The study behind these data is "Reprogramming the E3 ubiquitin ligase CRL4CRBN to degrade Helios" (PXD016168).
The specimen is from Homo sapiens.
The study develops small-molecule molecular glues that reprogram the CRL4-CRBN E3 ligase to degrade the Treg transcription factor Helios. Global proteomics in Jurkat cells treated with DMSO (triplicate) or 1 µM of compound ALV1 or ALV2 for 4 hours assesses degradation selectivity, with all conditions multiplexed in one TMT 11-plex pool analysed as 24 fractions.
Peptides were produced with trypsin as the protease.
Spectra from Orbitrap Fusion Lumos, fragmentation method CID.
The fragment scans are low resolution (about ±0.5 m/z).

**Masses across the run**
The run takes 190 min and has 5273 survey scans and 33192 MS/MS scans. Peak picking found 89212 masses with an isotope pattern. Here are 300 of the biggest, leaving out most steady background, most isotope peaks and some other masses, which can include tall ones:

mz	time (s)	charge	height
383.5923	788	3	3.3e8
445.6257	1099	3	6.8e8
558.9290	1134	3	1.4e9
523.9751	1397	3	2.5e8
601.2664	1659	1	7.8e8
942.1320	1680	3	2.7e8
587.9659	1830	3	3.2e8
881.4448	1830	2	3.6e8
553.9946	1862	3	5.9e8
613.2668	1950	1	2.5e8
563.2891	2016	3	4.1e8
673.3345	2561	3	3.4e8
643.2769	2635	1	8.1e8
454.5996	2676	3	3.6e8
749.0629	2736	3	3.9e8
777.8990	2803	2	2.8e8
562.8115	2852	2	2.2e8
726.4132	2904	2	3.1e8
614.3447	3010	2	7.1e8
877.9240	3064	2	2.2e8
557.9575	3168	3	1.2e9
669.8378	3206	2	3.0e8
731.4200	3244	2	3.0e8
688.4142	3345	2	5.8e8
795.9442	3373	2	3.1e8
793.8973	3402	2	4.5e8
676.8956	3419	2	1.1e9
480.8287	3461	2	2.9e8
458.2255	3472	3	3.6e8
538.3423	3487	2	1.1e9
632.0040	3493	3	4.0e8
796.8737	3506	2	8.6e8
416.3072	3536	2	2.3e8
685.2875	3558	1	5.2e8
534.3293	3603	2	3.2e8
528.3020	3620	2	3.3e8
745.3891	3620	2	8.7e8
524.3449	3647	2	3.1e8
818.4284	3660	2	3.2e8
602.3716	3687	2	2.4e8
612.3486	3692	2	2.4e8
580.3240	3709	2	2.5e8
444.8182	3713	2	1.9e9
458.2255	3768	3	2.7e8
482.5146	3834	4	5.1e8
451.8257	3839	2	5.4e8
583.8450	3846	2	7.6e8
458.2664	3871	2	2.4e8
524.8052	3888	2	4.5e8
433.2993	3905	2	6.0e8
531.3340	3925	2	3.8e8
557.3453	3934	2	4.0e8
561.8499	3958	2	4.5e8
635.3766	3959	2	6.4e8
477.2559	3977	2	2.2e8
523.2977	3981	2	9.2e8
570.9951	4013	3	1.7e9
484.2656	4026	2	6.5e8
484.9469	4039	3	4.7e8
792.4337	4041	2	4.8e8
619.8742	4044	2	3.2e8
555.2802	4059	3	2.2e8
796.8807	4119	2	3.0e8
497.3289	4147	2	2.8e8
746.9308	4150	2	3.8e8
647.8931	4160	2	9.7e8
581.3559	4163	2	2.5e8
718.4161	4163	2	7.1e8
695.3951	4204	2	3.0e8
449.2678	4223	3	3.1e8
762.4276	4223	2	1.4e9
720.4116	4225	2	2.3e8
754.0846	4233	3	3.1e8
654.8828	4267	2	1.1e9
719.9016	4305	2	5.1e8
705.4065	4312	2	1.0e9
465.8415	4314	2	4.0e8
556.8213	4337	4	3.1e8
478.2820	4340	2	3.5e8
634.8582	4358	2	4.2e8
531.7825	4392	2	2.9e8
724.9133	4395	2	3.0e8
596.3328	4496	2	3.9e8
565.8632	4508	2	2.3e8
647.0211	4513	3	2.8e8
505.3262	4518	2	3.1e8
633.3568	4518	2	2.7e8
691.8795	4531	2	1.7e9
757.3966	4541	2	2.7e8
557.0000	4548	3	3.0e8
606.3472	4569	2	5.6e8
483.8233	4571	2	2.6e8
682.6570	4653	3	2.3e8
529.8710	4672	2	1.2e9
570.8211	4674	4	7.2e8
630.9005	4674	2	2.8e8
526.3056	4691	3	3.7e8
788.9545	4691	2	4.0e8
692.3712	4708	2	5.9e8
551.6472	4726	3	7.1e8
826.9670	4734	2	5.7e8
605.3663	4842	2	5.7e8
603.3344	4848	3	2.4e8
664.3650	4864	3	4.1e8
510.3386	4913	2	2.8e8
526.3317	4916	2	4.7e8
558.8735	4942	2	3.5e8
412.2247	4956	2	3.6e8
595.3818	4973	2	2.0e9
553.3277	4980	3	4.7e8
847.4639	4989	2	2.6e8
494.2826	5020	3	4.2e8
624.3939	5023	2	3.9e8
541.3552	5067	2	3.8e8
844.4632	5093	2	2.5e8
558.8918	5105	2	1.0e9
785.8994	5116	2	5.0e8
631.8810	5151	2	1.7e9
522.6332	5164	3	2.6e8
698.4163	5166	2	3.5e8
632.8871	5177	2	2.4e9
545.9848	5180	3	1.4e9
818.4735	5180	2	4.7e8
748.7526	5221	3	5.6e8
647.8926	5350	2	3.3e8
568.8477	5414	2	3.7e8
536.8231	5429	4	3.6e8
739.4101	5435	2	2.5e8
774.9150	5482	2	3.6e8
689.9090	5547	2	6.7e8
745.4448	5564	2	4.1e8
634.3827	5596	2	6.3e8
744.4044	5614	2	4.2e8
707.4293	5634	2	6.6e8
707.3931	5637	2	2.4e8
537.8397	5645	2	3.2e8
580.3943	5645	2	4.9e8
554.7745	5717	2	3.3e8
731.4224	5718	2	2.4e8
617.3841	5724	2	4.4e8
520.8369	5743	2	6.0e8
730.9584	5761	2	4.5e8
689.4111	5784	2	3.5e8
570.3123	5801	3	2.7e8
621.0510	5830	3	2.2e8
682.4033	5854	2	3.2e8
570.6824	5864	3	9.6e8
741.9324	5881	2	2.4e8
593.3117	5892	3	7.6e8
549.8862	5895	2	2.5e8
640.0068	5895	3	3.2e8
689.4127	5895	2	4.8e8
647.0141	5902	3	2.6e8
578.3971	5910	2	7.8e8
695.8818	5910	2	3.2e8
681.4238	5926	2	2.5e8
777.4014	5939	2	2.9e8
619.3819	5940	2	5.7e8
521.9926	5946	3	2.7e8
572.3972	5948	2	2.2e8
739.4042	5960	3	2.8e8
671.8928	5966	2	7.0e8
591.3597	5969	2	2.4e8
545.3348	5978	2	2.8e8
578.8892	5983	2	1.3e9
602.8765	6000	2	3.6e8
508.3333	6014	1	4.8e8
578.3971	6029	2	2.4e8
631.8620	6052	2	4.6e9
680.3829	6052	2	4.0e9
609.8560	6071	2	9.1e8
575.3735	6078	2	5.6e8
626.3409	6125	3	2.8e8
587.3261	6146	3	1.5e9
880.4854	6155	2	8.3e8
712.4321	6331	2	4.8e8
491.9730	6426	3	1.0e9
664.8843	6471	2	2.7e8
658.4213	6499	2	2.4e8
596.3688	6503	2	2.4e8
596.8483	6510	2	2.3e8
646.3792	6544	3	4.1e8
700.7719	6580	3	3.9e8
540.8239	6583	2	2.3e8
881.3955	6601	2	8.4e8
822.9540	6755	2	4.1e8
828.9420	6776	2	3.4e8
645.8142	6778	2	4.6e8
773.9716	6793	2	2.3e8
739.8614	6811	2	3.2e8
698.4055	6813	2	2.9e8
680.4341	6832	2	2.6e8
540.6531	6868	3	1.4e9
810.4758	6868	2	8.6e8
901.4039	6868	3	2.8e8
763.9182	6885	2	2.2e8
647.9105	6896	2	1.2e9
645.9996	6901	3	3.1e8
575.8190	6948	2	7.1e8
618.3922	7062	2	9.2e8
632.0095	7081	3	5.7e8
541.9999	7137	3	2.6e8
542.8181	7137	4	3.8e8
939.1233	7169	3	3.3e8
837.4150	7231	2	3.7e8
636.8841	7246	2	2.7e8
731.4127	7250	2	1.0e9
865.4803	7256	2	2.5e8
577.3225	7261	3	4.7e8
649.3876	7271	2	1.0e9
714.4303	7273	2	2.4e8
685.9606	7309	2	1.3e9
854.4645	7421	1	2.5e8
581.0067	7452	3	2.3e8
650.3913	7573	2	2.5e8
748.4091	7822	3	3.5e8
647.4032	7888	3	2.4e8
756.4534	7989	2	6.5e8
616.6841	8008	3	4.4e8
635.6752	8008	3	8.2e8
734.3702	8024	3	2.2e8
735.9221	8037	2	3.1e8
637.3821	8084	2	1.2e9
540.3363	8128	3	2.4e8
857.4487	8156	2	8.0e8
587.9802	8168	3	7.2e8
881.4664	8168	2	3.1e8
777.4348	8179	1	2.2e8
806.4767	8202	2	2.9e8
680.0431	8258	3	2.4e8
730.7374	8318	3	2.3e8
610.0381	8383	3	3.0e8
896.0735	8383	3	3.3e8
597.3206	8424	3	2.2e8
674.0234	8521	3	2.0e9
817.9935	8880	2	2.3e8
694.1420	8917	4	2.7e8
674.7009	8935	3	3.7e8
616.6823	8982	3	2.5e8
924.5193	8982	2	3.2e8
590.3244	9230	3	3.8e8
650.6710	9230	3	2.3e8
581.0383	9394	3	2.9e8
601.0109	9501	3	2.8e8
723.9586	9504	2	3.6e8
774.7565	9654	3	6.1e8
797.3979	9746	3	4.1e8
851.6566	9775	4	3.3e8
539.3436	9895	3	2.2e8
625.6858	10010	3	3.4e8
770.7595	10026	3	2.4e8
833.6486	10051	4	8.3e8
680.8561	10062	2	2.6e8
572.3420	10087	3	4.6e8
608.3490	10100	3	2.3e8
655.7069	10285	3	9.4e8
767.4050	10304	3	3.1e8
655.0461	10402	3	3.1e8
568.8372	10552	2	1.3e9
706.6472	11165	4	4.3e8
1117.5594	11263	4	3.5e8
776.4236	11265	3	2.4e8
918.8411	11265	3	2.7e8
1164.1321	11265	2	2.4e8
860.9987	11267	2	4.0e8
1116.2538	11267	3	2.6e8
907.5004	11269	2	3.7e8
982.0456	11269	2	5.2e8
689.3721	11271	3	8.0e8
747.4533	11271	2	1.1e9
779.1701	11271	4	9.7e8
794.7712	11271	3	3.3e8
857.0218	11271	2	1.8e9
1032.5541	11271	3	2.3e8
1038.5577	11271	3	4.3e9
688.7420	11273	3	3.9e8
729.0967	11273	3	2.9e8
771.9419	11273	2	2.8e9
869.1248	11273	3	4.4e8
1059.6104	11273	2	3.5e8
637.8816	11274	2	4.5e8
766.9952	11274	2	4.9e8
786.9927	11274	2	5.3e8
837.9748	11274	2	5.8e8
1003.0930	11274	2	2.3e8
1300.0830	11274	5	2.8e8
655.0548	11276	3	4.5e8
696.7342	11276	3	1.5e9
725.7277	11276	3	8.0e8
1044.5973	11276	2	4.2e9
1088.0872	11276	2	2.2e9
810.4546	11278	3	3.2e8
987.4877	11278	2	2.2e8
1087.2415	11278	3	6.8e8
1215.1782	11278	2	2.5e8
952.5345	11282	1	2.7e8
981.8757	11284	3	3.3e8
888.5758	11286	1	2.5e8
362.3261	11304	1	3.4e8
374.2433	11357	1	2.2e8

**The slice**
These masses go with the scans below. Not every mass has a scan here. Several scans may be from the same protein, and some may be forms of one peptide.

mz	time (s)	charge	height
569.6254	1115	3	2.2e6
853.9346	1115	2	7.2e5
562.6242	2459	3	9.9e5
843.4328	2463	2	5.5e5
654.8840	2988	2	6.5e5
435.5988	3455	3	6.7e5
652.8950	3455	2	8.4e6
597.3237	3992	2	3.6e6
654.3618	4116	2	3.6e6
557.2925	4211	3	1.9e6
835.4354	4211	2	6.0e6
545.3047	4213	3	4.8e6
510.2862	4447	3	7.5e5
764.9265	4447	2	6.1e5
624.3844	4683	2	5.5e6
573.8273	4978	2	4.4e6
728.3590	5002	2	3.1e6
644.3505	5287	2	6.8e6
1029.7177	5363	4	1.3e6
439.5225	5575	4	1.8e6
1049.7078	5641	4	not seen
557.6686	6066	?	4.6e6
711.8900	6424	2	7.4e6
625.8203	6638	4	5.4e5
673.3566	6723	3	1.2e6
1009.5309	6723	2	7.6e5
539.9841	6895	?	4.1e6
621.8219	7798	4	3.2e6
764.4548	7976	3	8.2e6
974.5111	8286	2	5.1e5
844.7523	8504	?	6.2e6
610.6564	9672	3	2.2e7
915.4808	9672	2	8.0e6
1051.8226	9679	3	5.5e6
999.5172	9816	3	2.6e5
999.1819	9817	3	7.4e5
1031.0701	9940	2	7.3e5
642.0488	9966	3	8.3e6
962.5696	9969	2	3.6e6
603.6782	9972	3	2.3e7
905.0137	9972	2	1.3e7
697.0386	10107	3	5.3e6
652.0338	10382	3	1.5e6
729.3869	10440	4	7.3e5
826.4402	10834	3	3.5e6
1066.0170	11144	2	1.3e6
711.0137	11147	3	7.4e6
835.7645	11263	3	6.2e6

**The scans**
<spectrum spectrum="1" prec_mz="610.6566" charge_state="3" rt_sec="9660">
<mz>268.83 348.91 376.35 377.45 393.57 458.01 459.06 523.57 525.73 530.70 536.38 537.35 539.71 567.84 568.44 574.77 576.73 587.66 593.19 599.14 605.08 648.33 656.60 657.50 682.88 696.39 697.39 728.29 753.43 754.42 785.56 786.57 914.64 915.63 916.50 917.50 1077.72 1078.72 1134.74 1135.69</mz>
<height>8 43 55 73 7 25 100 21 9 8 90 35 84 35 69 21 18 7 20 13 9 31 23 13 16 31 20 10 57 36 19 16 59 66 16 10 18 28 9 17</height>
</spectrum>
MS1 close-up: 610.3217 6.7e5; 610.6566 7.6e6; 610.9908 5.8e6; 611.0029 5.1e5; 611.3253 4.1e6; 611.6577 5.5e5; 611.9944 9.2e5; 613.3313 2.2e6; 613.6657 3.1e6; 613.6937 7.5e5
Putative peptide: [TMT6plex]-LSLLEEYGC[Carbamidomethyl]C[Carbamidomethyl]K[TMT6plex], near certain
Assignments: 459.06 y5²⁺, 536.38 y2, 539.71 b7²⁺, 377.45 y4²⁺, 914.64 b6, 753.43 y4, 376.35 y1, 348.91 y3²⁺, 754.42 y4 iso1, 537.35 y2 iso1, 567.84 b8²⁺, 696.39 y3, 648.33 b9²⁺, 458.01 b6²⁺, 656.60 b4, 523.57 y6²⁺, 785.56 b5, 1077.72 b7, 657.50 b4 iso1, 728.29 b10²⁺, 1134.74 b8, 605.08 precursor-H2O³⁺, 268.83 y2²⁺, 393.57 b5²⁺, 587.66 y7²⁺

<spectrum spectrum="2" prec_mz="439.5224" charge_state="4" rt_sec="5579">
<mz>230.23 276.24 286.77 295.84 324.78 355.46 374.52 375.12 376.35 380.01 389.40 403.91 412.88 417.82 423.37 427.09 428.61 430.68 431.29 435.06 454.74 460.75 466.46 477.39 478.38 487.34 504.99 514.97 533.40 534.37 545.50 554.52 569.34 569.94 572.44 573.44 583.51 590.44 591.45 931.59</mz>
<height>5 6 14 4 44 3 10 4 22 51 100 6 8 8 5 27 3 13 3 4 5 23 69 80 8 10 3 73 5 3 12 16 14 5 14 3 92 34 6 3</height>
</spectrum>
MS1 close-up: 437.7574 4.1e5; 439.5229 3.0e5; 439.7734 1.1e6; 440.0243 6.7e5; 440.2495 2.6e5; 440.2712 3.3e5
Putative peptide: [TMT6plex]-RFDVLAPHLTK[TMT6plex], near certain
Assignments: 389.40 b8³⁺, 583.51 b8²⁺, 477.39 y2, 514.97 b7²⁺, 466.46 b6²⁺, 324.78 b3²⁺, 590.44 y3, 427.09 b9³⁺, 460.75 b10³⁺, 376.35 y1, 554.52 y8²⁺, 572.44 y3-H2O, 430.68 b5²⁺, 545.50 y8-H2O²⁺, 374.52 b4²⁺, 412.88 y5²⁺, 478.38 y2 iso1, 403.91 y5-H2O²⁺, 591.45 y3 iso1, 533.40 b2, 295.84 y3²⁺, 931.59 b6, 504.99 y7²⁺

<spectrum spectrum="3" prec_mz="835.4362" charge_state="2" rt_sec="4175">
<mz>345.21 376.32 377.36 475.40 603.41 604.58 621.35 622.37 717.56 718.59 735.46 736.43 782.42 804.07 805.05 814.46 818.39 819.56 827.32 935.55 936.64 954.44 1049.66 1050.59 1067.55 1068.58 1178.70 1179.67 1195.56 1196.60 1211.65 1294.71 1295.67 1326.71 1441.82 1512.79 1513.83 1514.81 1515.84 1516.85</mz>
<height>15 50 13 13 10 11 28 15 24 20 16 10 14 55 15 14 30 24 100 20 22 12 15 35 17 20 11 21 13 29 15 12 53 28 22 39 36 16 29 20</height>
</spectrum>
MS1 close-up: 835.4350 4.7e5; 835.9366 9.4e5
Putative peptide: [TMT6plex]-DFENSMNQVK[TMT6plex], near certain
Assignments: 827.32 precursor-NH3²⁺, 376.32 y1, 621.35 b3, 717.56 y4, 935.55 y6, 1067.55 b7, 735.46 b4, 345.21 b1, 1049.66 y7, 622.37 b3 iso1, 1195.56 b8, 377.36 y1 iso1, 475.40 y2, 1294.71 b9, 1178.70 y8, 603.41 y3

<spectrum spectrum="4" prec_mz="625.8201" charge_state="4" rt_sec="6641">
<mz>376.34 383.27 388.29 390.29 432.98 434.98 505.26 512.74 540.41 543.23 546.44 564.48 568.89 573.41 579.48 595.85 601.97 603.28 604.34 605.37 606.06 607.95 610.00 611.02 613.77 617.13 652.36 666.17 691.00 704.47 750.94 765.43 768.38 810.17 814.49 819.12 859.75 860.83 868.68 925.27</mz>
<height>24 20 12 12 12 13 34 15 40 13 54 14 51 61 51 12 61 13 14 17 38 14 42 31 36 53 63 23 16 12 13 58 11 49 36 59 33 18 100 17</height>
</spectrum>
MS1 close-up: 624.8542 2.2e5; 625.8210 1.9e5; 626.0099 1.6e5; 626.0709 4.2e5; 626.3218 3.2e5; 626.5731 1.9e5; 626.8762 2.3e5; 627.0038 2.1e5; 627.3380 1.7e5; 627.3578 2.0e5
Putative peptide: [TMT6plex]-WDHLQRPFPETVLM[Oxidation]DQSR, near certain
Assignments: 868.68 b12²⁺, 652.36 y5, 819.12 b11²⁺, 765.43 y6, 579.48 b12³⁺, 505.26 y4, 383.27 y6²⁺, 925.27 b13²⁺, 390.29 y3, 432.98 y7²⁺, 388.29 a1, 768.38 b10²⁺

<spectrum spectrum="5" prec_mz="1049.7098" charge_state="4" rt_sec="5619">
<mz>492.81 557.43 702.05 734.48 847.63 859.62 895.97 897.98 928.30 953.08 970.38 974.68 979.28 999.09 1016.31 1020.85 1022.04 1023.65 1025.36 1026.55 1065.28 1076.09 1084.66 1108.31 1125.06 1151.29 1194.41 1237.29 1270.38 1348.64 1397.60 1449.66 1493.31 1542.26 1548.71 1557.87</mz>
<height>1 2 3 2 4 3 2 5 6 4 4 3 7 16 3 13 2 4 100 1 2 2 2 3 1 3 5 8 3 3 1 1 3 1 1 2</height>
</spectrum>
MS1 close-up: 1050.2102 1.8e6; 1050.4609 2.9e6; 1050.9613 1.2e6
Putative peptide: [TMT6plex]-EYVLLHESSDTSEIDRK[TMT6plex]DDEDEEEEEEVS[Phospho]DS, toss-up; alternatively [TMT6plex]-EYVLLHESSDTSEIDRK[TMT6plex]DDEDEEEEEEVSDS[Phospho], long shot; alternatively [TMT6plex]-EYVLLHESSDTS[Phospho]EIDRK[TMT6plex]DDEDEEEEEEVSDS, long shot
Assignments for the first candidate: 1025.36 precursor-H3PO4⁴⁺, 999.09 y23³⁺, 979.28 b21³⁺, 897.98 b19³⁺, 1194.41 b26³⁺, 847.63 b5, 1493.31 y24-H3PO4²⁺, 1270.38 b28³⁺, 974.68 b15²⁺, 1108.31 b24³⁺, 1348.64 y21-H3PO4²⁺, 557.43 b7²⁺, 1076.09 y16-H3PO4²⁺, 734.48 b4

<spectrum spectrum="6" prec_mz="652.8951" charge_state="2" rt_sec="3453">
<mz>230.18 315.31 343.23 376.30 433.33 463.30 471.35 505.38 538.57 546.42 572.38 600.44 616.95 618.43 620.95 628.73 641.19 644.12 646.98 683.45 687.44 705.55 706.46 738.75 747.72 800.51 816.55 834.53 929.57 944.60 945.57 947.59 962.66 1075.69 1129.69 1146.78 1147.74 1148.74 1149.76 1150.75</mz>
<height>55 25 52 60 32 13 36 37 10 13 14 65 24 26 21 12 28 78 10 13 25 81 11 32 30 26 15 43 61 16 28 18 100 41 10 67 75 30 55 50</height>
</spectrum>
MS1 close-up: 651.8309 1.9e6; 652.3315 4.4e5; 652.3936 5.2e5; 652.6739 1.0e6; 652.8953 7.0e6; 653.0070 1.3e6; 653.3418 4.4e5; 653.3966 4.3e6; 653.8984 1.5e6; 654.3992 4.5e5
Putative peptide: [TMT6plex]-LQESLEK[TMT6plex], very likely; alternatively [TMT6plex]-IQESIEK[TMT6plex], long shot
Assignments for the first candidate: 962.66 y6, 705.55 y4, 644.12 precursor-H2O²⁺, 600.44 b3, 929.57 b6, 376.30 y1, 343.23 b1, 834.53 y5, 505.38 y2, 471.35 b2, 945.57 y6-NH3, 800.51 b5, 618.43 y3, 315.31 a1, 687.44 b4, 944.60 y6-H2O, 816.55 y5-H2O, 572.38 a3, 706.46 y4 iso1

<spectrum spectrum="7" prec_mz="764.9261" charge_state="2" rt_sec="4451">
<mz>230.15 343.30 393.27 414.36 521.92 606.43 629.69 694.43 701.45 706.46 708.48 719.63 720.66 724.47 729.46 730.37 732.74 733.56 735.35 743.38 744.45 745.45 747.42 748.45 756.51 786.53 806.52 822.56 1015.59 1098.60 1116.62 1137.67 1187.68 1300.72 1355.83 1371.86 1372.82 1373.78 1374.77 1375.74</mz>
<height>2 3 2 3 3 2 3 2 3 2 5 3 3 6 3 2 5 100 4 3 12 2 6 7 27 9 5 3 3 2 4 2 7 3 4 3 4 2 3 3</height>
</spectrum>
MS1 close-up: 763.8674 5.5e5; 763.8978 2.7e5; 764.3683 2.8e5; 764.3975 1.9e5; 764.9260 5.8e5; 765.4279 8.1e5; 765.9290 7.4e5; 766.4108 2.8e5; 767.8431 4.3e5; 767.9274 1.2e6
Putative peptide: [TMT6plex]-AAAYLSEAM[Oxidation]K[TMT6plex], very likely
Assignments: 806.52 b6, 701.45 b5-H2O, 719.63 b5, 606.43 b4, 706.46 y4-NH3

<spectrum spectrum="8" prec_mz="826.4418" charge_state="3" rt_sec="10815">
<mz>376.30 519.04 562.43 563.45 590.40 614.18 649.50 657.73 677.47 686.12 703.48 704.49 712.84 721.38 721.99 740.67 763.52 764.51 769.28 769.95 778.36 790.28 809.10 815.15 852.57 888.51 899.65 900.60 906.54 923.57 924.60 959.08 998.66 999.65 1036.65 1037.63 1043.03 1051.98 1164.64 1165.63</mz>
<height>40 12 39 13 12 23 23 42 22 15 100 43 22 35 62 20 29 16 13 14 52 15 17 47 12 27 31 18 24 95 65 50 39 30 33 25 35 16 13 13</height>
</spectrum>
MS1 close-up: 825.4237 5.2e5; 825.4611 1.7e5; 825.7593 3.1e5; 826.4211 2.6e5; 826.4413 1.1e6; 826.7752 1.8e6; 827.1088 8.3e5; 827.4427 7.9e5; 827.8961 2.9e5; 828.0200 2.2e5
Putative peptide: [TMT6plex]-C[Carbamidomethyl]SLLPVVNNSGAIC[Carbamidomethyl]NSWK[TMT6plex], near certain
Assignments: 703.48 b4, 923.57 y5, 924.60 y5 iso1, 778.36 b13²⁺, 704.49 b4 iso1, 657.73 b10²⁺, 376.30 y1, 562.43 y2, 998.66 b7, 721.38 b12²⁺, 1036.65 y6, 899.65 b6, 999.65 b7 iso1, 763.52 y4, 1037.63 y6 iso1, 649.50 y3, 614.18 b9²⁺, 740.67 y11²⁺, 900.60 b6 iso1, 764.51 y4 iso1, 1051.98 b17²⁺, 686.12 b11²⁺, 790.28 y12²⁺, 1164.64 y8, 769.28 b13-H2O²⁺, 563.45 y2 iso1, 590.40 b3, 519.04 y6²⁺

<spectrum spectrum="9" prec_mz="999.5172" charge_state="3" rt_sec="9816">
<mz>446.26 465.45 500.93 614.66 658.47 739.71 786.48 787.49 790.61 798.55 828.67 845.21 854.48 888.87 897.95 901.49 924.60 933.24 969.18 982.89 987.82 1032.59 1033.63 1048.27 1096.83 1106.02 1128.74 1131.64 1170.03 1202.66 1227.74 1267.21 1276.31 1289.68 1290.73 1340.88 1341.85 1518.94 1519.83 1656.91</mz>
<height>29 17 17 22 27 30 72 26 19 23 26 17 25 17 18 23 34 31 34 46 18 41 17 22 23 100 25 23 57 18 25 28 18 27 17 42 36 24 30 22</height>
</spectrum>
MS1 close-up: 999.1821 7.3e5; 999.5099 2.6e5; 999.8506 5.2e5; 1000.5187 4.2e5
Putative peptide: [TMT6plex]-IQVNNMAQVLHTQ[Deamidated]SAVMDGAPDSALR, toss-up; alternatively [TMT6plex]-IQVNNMAQVLHTQSAVMDGAPDSALR as its M+1 isotope, long shot
Assignments for the first candidate: 1106.02 b18²⁺, 786.48 y8, 1170.03 b20²⁺, 982.89 b16²⁺, 1340.88 b10, 1032.59 y10, 1341.85 b10 iso1, 924.60 b15-H2O²⁺, 933.24 b15²⁺, 739.71 b11²⁺, 1519.83 y15, 446.26 y4, 1267.21 b22-H2O²⁺, 658.47 y6, 1289.68 y13, 787.49 y8 iso1, 1227.74 b9, 854.48 b13²⁺, 1128.74 b8, 798.55 b5, 1131.64 y11, 901.49 y9, 614.66 b9²⁺, 1656.91 y16, 1276.31 b22²⁺, 897.95 b14²⁺, 1202.66 y12, 465.45 b6²⁺, 1033.63 y10 iso1, 1290.73 y13 iso1, 500.93 b7²⁺

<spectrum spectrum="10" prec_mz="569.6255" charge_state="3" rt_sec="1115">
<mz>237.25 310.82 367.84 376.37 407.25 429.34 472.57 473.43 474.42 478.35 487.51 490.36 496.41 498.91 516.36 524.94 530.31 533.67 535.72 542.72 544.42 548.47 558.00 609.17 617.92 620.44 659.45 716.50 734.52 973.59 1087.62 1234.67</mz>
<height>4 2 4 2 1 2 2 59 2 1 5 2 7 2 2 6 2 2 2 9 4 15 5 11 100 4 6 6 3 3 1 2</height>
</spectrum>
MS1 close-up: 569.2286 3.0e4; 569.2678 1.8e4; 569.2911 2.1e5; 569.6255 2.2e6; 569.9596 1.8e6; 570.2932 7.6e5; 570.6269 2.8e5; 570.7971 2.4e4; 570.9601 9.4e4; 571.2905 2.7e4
Putative peptide: [TMT6plex]-QATEGPC[Carbamidomethyl]NM[Oxidation]PK[TMT6plex], near certain
Assignments: 617.92 b9²⁺, 473.43 y2, 609.17 b9-H2O²⁺, 496.41 y6²⁺, 524.94 y7²⁺, 659.45 b4, 620.44 y3, 237.25 y2²⁺, 367.84 y4²⁺, 544.42 b8²⁺, 973.59 b7, 734.52 y4, 376.37 y1, 530.31 b3, 474.42 y2 iso1, 1234.67 b9, 429.34 b2, 1087.62 b8

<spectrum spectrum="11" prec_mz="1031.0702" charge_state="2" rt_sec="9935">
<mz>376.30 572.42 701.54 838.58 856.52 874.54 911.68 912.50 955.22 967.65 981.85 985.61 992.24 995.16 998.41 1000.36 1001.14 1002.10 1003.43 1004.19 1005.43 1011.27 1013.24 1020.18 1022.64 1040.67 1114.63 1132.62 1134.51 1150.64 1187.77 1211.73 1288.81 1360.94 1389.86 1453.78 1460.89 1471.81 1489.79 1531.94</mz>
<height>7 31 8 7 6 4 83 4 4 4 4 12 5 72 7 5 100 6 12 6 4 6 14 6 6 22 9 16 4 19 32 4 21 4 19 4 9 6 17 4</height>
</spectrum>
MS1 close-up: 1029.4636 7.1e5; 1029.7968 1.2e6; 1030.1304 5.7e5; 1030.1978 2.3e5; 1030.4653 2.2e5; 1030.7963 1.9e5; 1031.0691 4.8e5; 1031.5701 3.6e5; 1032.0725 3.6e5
Putative peptide: LESLSAATTFEPLEPVK[TMT6plex], near certain
Assignments: 911.68 y6, 1187.77 y8, 572.42 y3, 1040.67 y7, 1288.81 y9, 1150.64 b11, 1389.86 y10, 1489.79 b14, 1132.62 b11-H2O, 1003.43 b10-H2O, 1460.89 y11, 701.54 y4, 376.30 y1, 1471.81 b14-H2O, 856.52 b9-H2O, 912.50 y6 iso1, 1360.94 b13, 1531.94 y12, 874.54 b9

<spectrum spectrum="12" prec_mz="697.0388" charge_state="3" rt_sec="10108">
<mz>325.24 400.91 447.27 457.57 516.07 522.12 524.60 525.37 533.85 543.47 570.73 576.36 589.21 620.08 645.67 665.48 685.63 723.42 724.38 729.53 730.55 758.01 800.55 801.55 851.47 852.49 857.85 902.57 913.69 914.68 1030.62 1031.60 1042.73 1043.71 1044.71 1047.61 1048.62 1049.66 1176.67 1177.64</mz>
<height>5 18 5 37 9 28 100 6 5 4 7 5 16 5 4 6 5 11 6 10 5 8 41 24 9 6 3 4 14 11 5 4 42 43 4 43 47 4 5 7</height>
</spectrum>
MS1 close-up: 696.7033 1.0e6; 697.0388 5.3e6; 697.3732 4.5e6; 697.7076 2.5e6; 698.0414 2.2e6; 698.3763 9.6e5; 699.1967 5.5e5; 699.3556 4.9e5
Putative peptide: not identified

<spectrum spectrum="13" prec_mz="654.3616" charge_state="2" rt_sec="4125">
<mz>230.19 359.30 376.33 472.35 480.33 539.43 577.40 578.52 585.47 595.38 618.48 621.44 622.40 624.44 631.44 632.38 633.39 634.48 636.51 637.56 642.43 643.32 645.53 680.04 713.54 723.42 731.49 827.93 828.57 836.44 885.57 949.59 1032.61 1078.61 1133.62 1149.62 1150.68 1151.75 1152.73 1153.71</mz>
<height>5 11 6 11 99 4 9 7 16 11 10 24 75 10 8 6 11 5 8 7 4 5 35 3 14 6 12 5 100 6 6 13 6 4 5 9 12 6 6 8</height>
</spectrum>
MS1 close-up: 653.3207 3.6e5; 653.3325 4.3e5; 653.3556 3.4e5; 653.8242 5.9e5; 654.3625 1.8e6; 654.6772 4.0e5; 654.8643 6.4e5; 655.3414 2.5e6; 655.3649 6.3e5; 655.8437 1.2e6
Putative peptide: [TMT6plex]-ELIQN[Deamidated]GFTR, near certain
Assignments: 828.57 b5, 480.33 y4, 645.53 precursor-H2O²⁺, 585.47 b3, 713.54 b4, 949.59 y8, 359.30 b1, 472.35 b2, 595.38 y5, 577.40 y5-H2O, 885.57 b6, 1032.61 b7, 836.44 y7, 723.42 y6, 1133.62 b8

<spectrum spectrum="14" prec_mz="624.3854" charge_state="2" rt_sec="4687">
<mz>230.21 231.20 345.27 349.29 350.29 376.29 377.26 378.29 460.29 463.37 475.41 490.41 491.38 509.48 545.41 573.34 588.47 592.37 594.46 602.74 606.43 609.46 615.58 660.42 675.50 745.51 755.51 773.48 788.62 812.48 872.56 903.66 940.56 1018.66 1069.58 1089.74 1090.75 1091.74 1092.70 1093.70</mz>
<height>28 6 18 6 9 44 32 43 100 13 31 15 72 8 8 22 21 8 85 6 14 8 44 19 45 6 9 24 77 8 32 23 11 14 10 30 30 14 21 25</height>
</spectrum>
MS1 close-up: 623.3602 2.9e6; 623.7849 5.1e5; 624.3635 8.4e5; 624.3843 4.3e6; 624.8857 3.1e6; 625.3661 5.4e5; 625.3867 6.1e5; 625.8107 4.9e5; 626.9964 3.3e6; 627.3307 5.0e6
Putative peptide: [TMT6plex]-DDISIVK[TMT6plex], near certain
Assignments: 460.29 b2, 788.62 y5, 675.50 y4, 376.29 y1, 615.58 precursor-H2O²⁺, 872.56 b6, 475.41 y2, 773.48 b5, 903.66 y6, 573.34 b3, 588.47 y3, 660.42 b4, 345.27 b1, 755.51 b5-H2O, 545.41 a3, 745.51 a5

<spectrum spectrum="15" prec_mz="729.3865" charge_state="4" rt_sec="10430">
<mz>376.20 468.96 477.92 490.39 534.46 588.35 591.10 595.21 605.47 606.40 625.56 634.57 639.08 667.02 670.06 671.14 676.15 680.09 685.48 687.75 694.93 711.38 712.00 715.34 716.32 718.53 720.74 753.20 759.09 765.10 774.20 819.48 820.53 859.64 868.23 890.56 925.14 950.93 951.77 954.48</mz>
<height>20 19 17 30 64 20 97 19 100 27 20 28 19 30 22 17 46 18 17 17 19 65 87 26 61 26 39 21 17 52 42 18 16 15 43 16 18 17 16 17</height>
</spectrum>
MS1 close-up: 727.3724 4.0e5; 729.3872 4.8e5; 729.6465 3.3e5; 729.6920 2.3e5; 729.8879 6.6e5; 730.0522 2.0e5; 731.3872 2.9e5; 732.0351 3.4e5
Putative peptide: [TMT6plex]-TQM[Oxidation]NSFLLSTASQQEIATLDNK[TMT6plex], near certain
Assignments: 605.47 y3, 868.23 y14²⁺, 774.20 y12²⁺, 720.74 b11²⁺, 490.39 y2, 718.53 y4, 588.35 b3-H2O or y3-NH3, 694.93 y10²⁺, 819.48 y5, 954.48 b6, 890.56 y6

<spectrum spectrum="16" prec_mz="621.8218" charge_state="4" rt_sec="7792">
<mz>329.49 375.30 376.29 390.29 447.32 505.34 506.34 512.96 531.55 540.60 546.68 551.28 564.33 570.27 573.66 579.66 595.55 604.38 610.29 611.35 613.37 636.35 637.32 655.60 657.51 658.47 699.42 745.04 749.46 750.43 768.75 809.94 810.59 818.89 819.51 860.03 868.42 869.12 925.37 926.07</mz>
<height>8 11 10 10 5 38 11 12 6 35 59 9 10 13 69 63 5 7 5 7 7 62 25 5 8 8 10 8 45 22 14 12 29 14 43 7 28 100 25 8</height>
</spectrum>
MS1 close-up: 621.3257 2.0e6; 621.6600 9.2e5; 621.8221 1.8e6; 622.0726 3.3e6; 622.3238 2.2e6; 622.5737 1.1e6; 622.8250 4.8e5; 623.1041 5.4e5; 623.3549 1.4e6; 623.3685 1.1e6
Compared with scan 4, this peptide measures about 15.99 Da lighter. The peaks in common include scan 4's b10²⁺, b11²⁺, b12²⁺, b12³⁺, b13²⁺, y3 and y4. Shifted by that mass, divided by the ion's charge: that scan's y5 to 636.35, y6 to 749.46, y6²⁺ to 375.30.
Putative peptide: [TMT6plex]-WDHLQRPFPETVLMDQSR, very likely
Assignments: 579.66 b12³⁺, 636.35 y5, 546.68 b11³⁺, 749.46 y6, 505.34 y4, 868.42 b12²⁺, 925.37 b13²⁺, 637.32 y5 iso1, 750.43 y6 iso1, 818.89 b11²⁺, 768.75 b10²⁺, 512.96 b10³⁺, 375.30 y6²⁺, 506.34 y4 iso1, 699.42 b15³⁺, 390.29 y3, 655.60 b8²⁺

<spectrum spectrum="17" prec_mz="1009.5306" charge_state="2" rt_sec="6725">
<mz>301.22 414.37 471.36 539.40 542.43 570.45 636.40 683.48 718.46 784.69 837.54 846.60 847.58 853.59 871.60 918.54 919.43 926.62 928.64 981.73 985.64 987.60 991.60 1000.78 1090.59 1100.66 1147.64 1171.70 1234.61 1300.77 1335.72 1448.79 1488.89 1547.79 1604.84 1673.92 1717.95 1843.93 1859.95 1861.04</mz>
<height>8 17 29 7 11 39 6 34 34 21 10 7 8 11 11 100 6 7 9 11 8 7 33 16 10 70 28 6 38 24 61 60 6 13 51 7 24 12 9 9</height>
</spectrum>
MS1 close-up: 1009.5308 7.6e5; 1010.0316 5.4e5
Putative peptide: [TMT6plex]-AIGVLTSGGDAQ[Deamidated]GMNAAVR, near certain
Assignments: 918.54 y9, 1100.66 b10, 1335.72 y14, 1448.79 y15, 1604.84 y17, 570.45 b4, 1234.61 y13, 683.48 b5, 718.46 y7, 471.36 b3, 1147.64 y12, 1300.77 b12, 1717.95 y18, 784.69 b6, 414.37 b2, 1000.78 precursor-H2O²⁺, 1547.79 y16, 1843.93 b18, 853.59 b7-H2O, 871.60 b7, 542.43 a4, 1090.59 y11, 928.64 b8, 301.22 b1, 847.58 y8, 985.64 b9, 1673.92 b16, 1171.70 b11, 1488.89 b14, 919.43 y9 iso1

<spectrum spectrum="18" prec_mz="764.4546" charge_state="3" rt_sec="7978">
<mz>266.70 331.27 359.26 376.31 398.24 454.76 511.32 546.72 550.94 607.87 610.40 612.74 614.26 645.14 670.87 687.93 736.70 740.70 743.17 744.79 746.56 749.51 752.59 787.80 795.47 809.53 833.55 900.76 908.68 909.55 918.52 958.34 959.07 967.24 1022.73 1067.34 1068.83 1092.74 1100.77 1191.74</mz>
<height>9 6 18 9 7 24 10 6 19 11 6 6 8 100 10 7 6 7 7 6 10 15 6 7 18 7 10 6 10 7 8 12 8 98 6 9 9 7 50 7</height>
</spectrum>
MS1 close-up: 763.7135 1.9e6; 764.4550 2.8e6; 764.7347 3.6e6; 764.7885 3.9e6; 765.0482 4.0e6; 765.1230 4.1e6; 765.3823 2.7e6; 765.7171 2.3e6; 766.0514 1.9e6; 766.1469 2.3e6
Putative peptide: [TMT6plex]-EPPGGQLLAVPAVSVDRK[TMT6plex], near certain
Assignments: 645.14 b11²⁺, 967.24 y17²⁺, 1100.77 y8, 454.76 b7²⁺, 550.94 y8²⁺, 795.47 b6, 359.26 b1, 958.34 y17-H2O²⁺ or b17²⁺, 833.55 y5, 511.32 b8²⁺, 746.56 y4, 908.68 b7, 266.70 y2²⁺, 376.31 y1, 918.52 y16²⁺, 398.24 b6²⁺, 1191.74 b10, 1092.74 b9, 612.74 y16³⁺, 610.40 b4, 331.27 a1

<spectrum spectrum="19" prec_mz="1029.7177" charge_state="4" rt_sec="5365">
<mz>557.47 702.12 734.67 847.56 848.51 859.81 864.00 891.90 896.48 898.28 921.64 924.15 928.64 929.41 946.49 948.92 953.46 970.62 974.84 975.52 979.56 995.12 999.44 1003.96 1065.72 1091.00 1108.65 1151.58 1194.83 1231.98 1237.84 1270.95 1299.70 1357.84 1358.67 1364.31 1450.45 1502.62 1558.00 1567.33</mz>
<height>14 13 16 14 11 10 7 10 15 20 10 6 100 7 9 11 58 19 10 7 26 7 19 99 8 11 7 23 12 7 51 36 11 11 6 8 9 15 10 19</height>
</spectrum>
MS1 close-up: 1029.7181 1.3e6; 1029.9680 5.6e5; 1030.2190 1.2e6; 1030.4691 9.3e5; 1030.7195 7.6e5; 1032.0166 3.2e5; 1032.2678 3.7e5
Putative peptide: [TMT6plex]-EYVLLHESSDTSEIDRK[TMT6plex]DDEDEEEEEEVSDS, very likely
Assignments: 1151.58 b25³⁺, 734.67 b4, 1502.62 y24²⁺, 557.47 b7²⁺, 847.56 b5, 702.12 b10²⁺ or b16³⁺, 1357.84 y21²⁺, 859.81 b18³⁺, 974.84 b15²⁺

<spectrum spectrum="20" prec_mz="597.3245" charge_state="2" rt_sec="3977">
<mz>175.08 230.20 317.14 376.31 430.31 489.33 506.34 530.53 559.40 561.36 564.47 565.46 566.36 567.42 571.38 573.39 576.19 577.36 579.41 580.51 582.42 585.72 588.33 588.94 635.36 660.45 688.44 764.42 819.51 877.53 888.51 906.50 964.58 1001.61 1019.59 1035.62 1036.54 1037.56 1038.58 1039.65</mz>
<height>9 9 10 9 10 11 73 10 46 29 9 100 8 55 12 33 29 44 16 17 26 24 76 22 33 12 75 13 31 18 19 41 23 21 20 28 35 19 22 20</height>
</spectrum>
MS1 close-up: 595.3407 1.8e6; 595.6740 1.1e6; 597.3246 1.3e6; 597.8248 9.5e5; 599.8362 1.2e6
Putative peptide: [TMT6plex]-SLEEMSLR, near certain
Assignments: 588.33 precursor-H2O²⁺, 688.44 b4, 506.34 y4, 559.40 b3, 906.50 b6, 635.36 y5, 819.51 b5, 1001.61 b7-H2O, 1019.59 b7, 888.51 b6-H2O, 877.53 y7, 764.42 y6, 660.45 a4, 489.33 y4-NH3, 430.31 b2, 317.14 b1, 175.08 y1

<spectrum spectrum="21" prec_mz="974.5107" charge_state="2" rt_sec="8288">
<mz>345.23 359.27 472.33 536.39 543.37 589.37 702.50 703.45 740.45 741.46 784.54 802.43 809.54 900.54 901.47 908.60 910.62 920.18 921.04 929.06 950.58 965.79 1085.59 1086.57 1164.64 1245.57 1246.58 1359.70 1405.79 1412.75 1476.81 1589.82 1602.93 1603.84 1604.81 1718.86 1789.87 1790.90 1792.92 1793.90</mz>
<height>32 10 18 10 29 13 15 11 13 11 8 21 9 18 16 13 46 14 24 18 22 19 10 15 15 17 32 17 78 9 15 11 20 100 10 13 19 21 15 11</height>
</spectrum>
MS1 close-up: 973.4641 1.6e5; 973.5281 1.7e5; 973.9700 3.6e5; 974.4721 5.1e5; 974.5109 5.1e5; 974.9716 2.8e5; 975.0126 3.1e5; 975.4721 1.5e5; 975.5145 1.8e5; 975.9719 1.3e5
Putative peptide: [TMT6plex]-ELAPGSPIASVSFGAC[Carbamidomethyl]R, very likely
Assignments: 1405.79 y14, 543.37 b3, 965.79 precursor-H2O²⁺, 472.33 b2, 1164.64 y11, 1476.81 y15, 1589.82 y16, 359.27 b1, 784.54 b6

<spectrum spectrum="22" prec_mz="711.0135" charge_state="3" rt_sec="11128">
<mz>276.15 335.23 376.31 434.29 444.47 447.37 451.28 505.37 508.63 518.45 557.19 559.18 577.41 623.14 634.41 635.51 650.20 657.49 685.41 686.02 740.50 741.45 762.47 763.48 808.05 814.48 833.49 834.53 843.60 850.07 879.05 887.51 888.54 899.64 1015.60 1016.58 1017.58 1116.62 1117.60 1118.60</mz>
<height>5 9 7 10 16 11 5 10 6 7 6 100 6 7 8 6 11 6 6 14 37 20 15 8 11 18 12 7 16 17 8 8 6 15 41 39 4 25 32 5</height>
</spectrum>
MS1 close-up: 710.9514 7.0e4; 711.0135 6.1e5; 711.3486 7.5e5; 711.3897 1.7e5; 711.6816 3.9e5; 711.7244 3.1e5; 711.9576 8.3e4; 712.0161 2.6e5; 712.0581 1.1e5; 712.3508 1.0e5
Putative peptide: [TMT6plex]-AEFYFQPWAQEAVC[Carbamidomethyl]R, near certain
Assignments: 559.18 y9²⁺, 1015.60 b6, 740.50 b4, 1116.62 y9, 741.45 b4 iso1, 444.47 b5²⁺, 762.47 y6, 833.49 y7, 650.20 b8²⁺, 434.29 y3, 505.37 y4, 335.23 y2, 887.51 b5, 634.41 y5, 763.48 y6 iso1, 834.53 y7 iso1, 623.14 y10²⁺, 577.41 b3, 685.41 b9²⁺, 888.54 b5 iso1

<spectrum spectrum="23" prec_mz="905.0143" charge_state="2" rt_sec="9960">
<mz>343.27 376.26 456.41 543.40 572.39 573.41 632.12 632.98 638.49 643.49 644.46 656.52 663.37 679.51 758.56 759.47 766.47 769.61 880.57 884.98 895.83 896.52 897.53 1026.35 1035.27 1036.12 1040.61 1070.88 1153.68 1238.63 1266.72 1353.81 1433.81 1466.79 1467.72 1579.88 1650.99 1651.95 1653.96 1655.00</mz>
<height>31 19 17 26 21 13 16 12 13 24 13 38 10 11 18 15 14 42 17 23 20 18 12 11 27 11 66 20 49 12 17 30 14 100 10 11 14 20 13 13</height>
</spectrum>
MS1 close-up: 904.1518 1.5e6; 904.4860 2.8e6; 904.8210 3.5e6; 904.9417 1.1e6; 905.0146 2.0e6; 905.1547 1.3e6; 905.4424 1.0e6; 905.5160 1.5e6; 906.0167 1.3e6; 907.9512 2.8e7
Putative peptide: [TMT6plex]-ILSLIC[Carbamidomethyl]NSSSEK[TMT6plex], near certain
Assignments: 1466.79 y11, 1040.61 y7, 1153.68 y8, 769.61 b5, 656.52 b4, 343.27 b1, 1353.81 y10, 543.40 b3, 376.26 y1, 880.57 y6, 456.41 b2, 1266.72 y9, 1433.81 b11, 766.47 y5, 638.49 b4-H2O, 679.51 y4, 1467.72 y11 iso1

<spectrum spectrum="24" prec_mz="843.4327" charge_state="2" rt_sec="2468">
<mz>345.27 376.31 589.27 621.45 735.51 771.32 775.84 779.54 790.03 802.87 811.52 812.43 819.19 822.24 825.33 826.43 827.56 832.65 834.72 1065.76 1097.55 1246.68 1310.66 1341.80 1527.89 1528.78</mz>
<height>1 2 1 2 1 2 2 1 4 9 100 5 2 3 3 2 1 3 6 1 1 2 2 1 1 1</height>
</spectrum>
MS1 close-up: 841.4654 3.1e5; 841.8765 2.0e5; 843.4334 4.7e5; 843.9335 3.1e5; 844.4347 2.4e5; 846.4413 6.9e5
Relative to scan 3, this peptide measures about 15.99 Da heavier. Shared peaks include that scan's b1, b3 and y1. Shifted by that mass: that scan's b9 to 1310.66.
Putative peptide: [TMT6plex]-DFENSM[Oxidation]NQVK[TMT6plex], very likely
Assignments: 834.72 precursor-H2O²⁺, 822.24 b5, 1310.66 b9, 621.45 b3, 376.31 y1, 345.27 b1

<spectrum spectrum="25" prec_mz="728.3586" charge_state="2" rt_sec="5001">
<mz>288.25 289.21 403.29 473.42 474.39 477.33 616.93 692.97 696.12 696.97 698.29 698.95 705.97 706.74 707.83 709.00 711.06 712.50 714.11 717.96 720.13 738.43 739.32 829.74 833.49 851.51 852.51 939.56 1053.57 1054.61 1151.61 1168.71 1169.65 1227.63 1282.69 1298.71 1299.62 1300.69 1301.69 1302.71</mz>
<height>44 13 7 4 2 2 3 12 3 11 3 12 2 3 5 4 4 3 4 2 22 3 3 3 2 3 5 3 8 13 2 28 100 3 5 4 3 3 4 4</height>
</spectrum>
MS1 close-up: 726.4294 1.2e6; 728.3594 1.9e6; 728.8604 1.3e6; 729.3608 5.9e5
Putative peptide: [TMT6plex]-SC[Carbamidomethyl]FNLSDDIR, near certain
Assignments: 288.25 y2, 1168.71 b8, 1053.57 b7, 403.29 y3, 851.51 b5, 738.43 b4, 1151.61 b8-NH3, 833.49 b5-H2O, 477.33 b2

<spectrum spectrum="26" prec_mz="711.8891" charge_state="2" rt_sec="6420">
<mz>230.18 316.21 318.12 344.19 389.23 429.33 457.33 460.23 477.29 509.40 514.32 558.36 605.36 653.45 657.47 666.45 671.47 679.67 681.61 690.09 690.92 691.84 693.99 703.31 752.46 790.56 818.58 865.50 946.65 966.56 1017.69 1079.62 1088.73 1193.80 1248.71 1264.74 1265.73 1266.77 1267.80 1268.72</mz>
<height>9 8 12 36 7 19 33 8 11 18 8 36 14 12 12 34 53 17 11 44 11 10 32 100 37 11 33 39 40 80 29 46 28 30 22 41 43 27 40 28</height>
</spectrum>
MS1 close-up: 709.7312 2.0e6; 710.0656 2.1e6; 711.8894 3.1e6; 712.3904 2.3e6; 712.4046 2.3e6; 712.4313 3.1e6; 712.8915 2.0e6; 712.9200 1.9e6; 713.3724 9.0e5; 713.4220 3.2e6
Putative peptide: [TMT6plex]-NLTLFQAAC[Carbamidomethyl]R, near certain
Assignments: 703.31 precursor-H2O²⁺, 966.56 y8, 671.47 b4, 1079.62 y9, 946.65 b6, 865.50 y7, 752.46 y6, 344.19 b1, 558.36 b3, 818.58 b5, 457.33 b2, 1017.69 b7, 1088.73 b8, 1248.71 b9, 429.33 a2, 605.36 y5, 653.45 b4-H2O, 318.12 y2-NH3, 477.29 y4, 790.56 a5, 460.23 y4-NH3, 316.21 a1, 389.23 y3-NH3

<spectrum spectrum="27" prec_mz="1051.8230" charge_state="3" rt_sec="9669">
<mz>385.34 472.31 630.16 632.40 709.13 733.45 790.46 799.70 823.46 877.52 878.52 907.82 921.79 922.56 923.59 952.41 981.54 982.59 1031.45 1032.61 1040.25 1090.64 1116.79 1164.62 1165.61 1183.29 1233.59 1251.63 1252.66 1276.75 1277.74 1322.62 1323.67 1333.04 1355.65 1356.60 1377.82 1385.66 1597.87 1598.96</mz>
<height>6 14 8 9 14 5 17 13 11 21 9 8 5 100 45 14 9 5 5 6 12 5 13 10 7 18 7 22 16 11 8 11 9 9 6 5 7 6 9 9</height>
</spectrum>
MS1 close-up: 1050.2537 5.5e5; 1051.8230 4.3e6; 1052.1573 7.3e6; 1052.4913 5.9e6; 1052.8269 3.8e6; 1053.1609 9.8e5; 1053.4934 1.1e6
Putative peptide: [TMT6plex]-YSDVEVPASVTGYSFASDGDSGTC[Carbamidomethyl]SPLR, near certain
Assignments: 922.56 b6, 923.59 b6 iso1, 1251.63 y12, 877.52 y8, 790.46 y7, 1252.66 y12 iso1, 472.31 y4, 952.41 b16²⁺, 1116.79 y22²⁺, 799.70 b13²⁺, 823.46 b5, 1276.75 b10, 1322.62 y13, 1164.62 y11, 1597.87 b13, 632.40 y5, 1598.96 b13 iso1, 1323.67 y13 iso1, 878.52 y8 iso1, 1277.74 b10 iso1, 1377.82 b11, 1233.59 y12-H2O, 1165.61 y11 iso1, 385.34 y3, 733.45 y6, 1090.64 b8, 1031.45 y10-H2O

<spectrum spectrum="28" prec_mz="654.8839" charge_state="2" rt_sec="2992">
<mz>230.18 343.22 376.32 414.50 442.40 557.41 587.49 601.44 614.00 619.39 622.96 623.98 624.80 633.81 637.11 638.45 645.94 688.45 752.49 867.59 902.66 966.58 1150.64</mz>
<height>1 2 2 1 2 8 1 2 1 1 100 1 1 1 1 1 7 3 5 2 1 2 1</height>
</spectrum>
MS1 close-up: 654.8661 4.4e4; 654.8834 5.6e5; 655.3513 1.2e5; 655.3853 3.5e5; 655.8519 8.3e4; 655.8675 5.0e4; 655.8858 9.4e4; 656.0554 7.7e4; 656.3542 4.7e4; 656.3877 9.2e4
Putative peptide: [TMT6plex]-LVDTM[Oxidation]AGK[TMT6plex], near certain
Assignments: 557.41 b3, 645.94 precursor-H2O²⁺, 752.49 y5, 966.58 y7, 442.40 b2, 376.32 y1

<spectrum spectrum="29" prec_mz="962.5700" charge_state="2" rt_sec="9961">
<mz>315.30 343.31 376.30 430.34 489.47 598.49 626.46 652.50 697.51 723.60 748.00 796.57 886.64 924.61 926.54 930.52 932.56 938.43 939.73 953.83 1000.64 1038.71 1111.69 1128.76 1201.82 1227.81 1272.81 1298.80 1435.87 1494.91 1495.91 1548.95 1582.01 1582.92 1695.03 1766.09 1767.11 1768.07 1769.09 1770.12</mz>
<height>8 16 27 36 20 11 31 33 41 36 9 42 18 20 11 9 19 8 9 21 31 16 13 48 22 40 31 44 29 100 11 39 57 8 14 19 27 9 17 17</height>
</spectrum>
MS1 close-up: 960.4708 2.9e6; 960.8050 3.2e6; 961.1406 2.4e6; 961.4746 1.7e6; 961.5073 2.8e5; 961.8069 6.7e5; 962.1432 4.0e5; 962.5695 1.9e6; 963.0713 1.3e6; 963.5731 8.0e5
Putative peptide: [TMT6plex]-LSPVAVQNYAYLK[TMT6plex], near certain
Assignments: 1494.91 y11, 1582.01 y12, 1128.76 y7, 1298.80 y9, 796.57 b6, 697.51 b5, 1227.81 y8, 1548.95 b12, 430.34 b2, 723.60 y4, 652.50 y3, 1000.64 y6, 626.46 b4, 1272.81 b10, 1435.87 b11, 376.30 y1, 1201.82 b9, 953.83 precursor-H2O²⁺, 489.47 y2, 924.61 b7, 886.64 y5, 343.31 b1, 1038.71 b8, 1111.69 y7-NH3, 598.49 a4, 1495.91 y11 iso1, 748.00 y11²⁺, 315.30 a1, 1582.92 y12 iso1

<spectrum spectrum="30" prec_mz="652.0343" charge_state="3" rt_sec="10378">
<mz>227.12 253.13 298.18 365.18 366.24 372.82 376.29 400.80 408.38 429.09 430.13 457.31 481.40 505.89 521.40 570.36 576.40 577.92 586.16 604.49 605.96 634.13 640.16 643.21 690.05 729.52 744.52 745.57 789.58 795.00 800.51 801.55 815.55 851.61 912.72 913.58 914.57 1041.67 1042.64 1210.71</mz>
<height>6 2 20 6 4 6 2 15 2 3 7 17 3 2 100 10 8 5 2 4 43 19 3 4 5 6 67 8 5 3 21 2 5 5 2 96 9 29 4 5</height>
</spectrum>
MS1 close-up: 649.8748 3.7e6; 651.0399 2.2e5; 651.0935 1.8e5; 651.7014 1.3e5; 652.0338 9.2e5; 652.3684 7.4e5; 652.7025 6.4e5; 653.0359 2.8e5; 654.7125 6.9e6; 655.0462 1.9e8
Putative peptide: [TMT6plex]-ELQEALPEAPAPLLPH, near certain
Assignments: 521.40 y10²⁺, 913.58 b6, 744.52 y7, 605.96 b9²⁺, 1041.67 y10, 800.51 b5, 457.31 b6²⁺, 400.80 b5²⁺, 570.36 b8²⁺, 914.57 b6 iso1, 745.57 y7 iso1, 576.40 y5, 372.82 y7²⁺, 1210.71 b9, 815.55 y8, 690.05 b11²⁺, 577.92 y11²⁺, 851.61 b14²⁺, 789.58 y15-H2O²⁺, 1042.64 y10 iso1, 604.49 y12-H2O²⁺, 795.00 b13²⁺, 408.38 y8²⁺, 801.55 b5 iso1, 253.13 y2

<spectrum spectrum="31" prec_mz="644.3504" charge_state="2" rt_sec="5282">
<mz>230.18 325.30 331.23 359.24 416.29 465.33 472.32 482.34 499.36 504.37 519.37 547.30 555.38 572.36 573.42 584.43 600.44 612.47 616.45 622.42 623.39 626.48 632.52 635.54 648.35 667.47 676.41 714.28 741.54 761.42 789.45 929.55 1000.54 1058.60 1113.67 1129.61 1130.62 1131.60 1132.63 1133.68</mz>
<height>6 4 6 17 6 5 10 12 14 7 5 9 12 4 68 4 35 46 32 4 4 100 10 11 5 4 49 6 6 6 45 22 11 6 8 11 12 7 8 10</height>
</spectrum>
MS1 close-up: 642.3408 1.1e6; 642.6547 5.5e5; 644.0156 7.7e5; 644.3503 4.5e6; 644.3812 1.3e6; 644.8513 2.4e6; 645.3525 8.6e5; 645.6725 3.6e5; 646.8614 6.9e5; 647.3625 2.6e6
Putative peptide: [TMT6plex]-EGMEIPNLR, near certain
Assignments: 676.41 b4, 612.47 y5, 789.45 b5, 929.55 y8, 359.24 b1, 499.36 y4, 482.34 y4-NH3, 635.54 precursor-H2O²⁺, 1000.54 b7, 547.30 b3, 1113.67 b8, 741.54 y6, 761.42 a5, 416.29 b2, 331.23 a1, 519.37 a3, 648.35 a4, 465.33 y8²⁺

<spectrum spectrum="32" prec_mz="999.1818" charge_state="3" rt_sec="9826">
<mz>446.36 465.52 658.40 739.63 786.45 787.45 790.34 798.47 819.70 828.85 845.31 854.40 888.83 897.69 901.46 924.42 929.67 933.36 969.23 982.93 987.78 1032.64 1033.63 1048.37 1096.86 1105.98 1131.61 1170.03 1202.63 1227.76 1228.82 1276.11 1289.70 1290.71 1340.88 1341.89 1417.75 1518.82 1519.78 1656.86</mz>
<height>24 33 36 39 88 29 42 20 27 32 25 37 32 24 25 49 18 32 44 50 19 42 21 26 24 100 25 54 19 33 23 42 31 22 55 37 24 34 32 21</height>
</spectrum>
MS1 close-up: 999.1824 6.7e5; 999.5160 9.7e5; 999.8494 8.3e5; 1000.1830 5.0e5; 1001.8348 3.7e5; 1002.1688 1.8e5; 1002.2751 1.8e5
Putative peptide: [TMT6plex]-IQVNNMAQVLHTQSAVMDGAPDSALR, near certain
Assignments: 1105.98 b18²⁺, 786.45 y8, 1340.88 b10, 1170.03 b20²⁺, 982.93 b16²⁺, 790.34 b12²⁺, 1276.11 b22²⁺, 1032.64 y10, 739.63 b11²⁺, 854.40 b13²⁺, 1341.89 b10 iso1, 658.40 y6, 1518.82 y15, 465.52 b6²⁺, 1227.76 b9, 1519.78 y15 iso1, 828.85 y16²⁺, 933.36 b15²⁺, 1289.70 y13, 787.45 y8 iso1, 819.70 y16-H2O²⁺, 1048.37 b17²⁺, 1131.61 y11, 845.31 b13-H2O²⁺, 901.46 y9, 897.69 b14²⁺, 1417.75 y14, 446.36 y4, 1096.86 b18-H2O²⁺, 1228.82 b9 iso1, 1290.71 y13 iso1, 1033.63 y10 iso1, 798.47 b5, 1202.63 y12, 929.67 b6

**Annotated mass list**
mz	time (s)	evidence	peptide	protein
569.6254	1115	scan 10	[TMT6plex]-QATEGPC[Carbamidomethyl]NM[Oxidation]PK[TMT6plex]	ECI2
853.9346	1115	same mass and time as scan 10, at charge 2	[TMT6plex]-QATEGPC[Carbamidomethyl]NM[Oxidation]PK[TMT6plex]	ECI2
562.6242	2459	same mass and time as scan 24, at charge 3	[TMT6plex]-DFENSM[Oxidation]NQVK[TMT6plex]	ECI2
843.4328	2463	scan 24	[TMT6plex]-DFENSM[Oxidation]NQVK[TMT6plex]	ECI2
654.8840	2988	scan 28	[TMT6plex]-LVDTM[Oxidation]AGK[TMT6plex]	MED23
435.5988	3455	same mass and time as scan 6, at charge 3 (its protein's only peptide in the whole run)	[TMT6plex]-LQESLEK[TMT6plex]	SYNE1 (or a close relative) (rests on one peptide)
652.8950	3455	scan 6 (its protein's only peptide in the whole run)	[TMT6plex]-LQESLEK[TMT6plex]	SYNE1 (or a close relative) (rests on one peptide)
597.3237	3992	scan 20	[TMT6plex]-SLEEMSLR	MYO18A
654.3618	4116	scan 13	[TMT6plex]-ELIQN[Deamidated]GFTR	CACUL1
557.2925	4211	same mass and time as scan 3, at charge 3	[TMT6plex]-DFENSMNQVK[TMT6plex]	ECI2
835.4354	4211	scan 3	[TMT6plex]-DFENSMNQVK[TMT6plex]	ECI2
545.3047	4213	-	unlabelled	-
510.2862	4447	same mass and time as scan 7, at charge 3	[TMT6plex]-AAAYLSEAM[Oxidation]K[TMT6plex]	NRBF2
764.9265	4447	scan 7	[TMT6plex]-AAAYLSEAM[Oxidation]K[TMT6plex]	NRBF2
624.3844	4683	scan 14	[TMT6plex]-DDISIVK[TMT6plex]	MTIF2
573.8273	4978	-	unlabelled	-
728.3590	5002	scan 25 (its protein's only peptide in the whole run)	[TMT6plex]-SC[Carbamidomethyl]FNLSDDIR	FAM200C (rests on one peptide)
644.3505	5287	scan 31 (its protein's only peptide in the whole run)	[TMT6plex]-EGMEIPNLR	VPS41 (rests on one peptide)
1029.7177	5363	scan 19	[TMT6plex]-EYVLLHESSDTSEIDRK[TMT6plex]DDEDEEEEEEVSDS	SNIP1
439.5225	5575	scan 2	[TMT6plex]-RFDVLAPHLTK[TMT6plex]	MYO18A
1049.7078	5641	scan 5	[TMT6plex]-EYVLLHESSDTSEIDRK[TMT6plex]DDEDEEEEEEVS[Phospho]DS (only a guess)	SNIP1, if the peptide is right
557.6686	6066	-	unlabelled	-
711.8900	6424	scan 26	[TMT6plex]-NLTLFQAAC[Carbamidomethyl]R	MYO18A
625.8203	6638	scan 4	[TMT6plex]-WDHLQRPFPETVLM[Oxidation]DQSR	TCP11L1
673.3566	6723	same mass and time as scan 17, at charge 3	[TMT6plex]-AIGVLTSGGDAQ[Deamidated]GMNAAVR	PFKP (or a close relative)
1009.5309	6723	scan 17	[TMT6plex]-AIGVLTSGGDAQ[Deamidated]GMNAAVR	PFKP (or a close relative)
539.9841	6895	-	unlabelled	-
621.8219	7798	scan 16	[TMT6plex]-WDHLQRPFPETVLMDQSR	TCP11L1
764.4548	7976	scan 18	[TMT6plex]-EPPGGQLLAVPAVSVDRK[TMT6plex]	CACUL1
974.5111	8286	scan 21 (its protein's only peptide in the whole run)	[TMT6plex]-ELAPGSPIASVSFGAC[Carbamidomethyl]R	ALKBH2 (rests on one peptide)
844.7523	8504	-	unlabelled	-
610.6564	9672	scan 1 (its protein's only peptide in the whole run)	[TMT6plex]-LSLLEEYGC[Carbamidomethyl]C[Carbamidomethyl]K[TMT6plex]	PLK1 (rests on one peptide)
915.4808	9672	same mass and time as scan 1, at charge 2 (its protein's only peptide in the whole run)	[TMT6plex]-LSLLEEYGC[Carbamidomethyl]C[Carbamidomethyl]K[TMT6plex]	PLK1 (rests on one peptide)
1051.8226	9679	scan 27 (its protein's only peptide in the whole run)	[TMT6plex]-YSDVEVPASVTGYSFASDGDSGTC[Carbamidomethyl]SPLR	ADD1 (rests on one peptide)
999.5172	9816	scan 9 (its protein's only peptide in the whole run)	[TMT6plex]-IQVNNMAQVLHTQ[Deamidated]SAVMDGAPDSALR (uncertain)	TRERF1 (rests on one peptide)
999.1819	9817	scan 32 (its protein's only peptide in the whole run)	[TMT6plex]-IQVNNMAQVLHTQSAVMDGAPDSALR	TRERF1 (rests on one peptide)
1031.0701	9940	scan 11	LESLSAATTFEPLEPVK[TMT6plex]	NUP93
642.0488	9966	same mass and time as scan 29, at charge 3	[TMT6plex]-LSPVAVQNYAYLK[TMT6plex]	TCP11L1
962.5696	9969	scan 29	[TMT6plex]-LSPVAVQNYAYLK[TMT6plex]	TCP11L1
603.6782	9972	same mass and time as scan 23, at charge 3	[TMT6plex]-ILSLIC[Carbamidomethyl]NSSSEK[TMT6plex]	PLAA
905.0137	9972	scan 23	[TMT6plex]-ILSLIC[Carbamidomethyl]NSSSEK[TMT6plex]	PLAA
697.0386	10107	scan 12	unlabelled	-
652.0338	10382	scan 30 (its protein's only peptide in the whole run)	[TMT6plex]-ELQEALPEAPAPLLPH	BCL2L13 (rests on one peptide)
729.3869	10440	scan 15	[TMT6plex]-TQM[Oxidation]NSFLLSTASQQEIATLDNK[TMT6plex]	SMARCD1
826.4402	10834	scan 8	[TMT6plex]-C[Carbamidomethyl]SLLPVVNNSGAIC[Carbamidomethyl]NSWK[TMT6plex]	MED23
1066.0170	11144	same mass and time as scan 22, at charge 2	[TMT6plex]-AEFYFQPWAQEAVC[Carbamidomethyl]R	SMARCD1
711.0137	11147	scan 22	[TMT6plex]-AEFYFQPWAQEAVC[Carbamidomethyl]R	SMARCD1
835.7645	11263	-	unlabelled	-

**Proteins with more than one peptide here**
- Scans 2, 20 and 26: 3 peptides of Unconventional myosin-XVIIIa (MYO18A, Q92614). These scans cover residues 35-42, 1124-1134 and 1191-1200 of its 2054 residues.
- Scans 3, 10 and 24: 2 peptides of Enoyl-CoA delta isomerase 2 (ECI2, O75521). These scans cover residues 42-51 and 71-81 of its 394 residues.
- Scans 4, 16 and 29: 2 peptides of T-complex protein 11-like protein 1 (TCP11L1, Q9NUJ3). These scans cover residues 299-311 and 315-332 of its 509 residues.
- Scans 8 and 28: 2 peptides of Mediator of RNA polymerase II transcription subunit 23 (MED23, Q9ULK4). These scans cover residues 225-242 and 1075-1082 of its 1368 residues.
- Scans 13 and 18: 2 peptides of CDK2-associated and cullin domain-containing protein 1 (CACUL1, Q86Y37). These scans cover residues 51-68 and 334-342 of its 369 residues.
- Scans 15 and 22: 2 peptides of SWI/SNF-related matrix-associated actin-dependent regulator of chromatin subfamily D member 1 (SMARCD1, Q96GM5). These scans cover residues 402-423 and 479-493 of its 515 residues.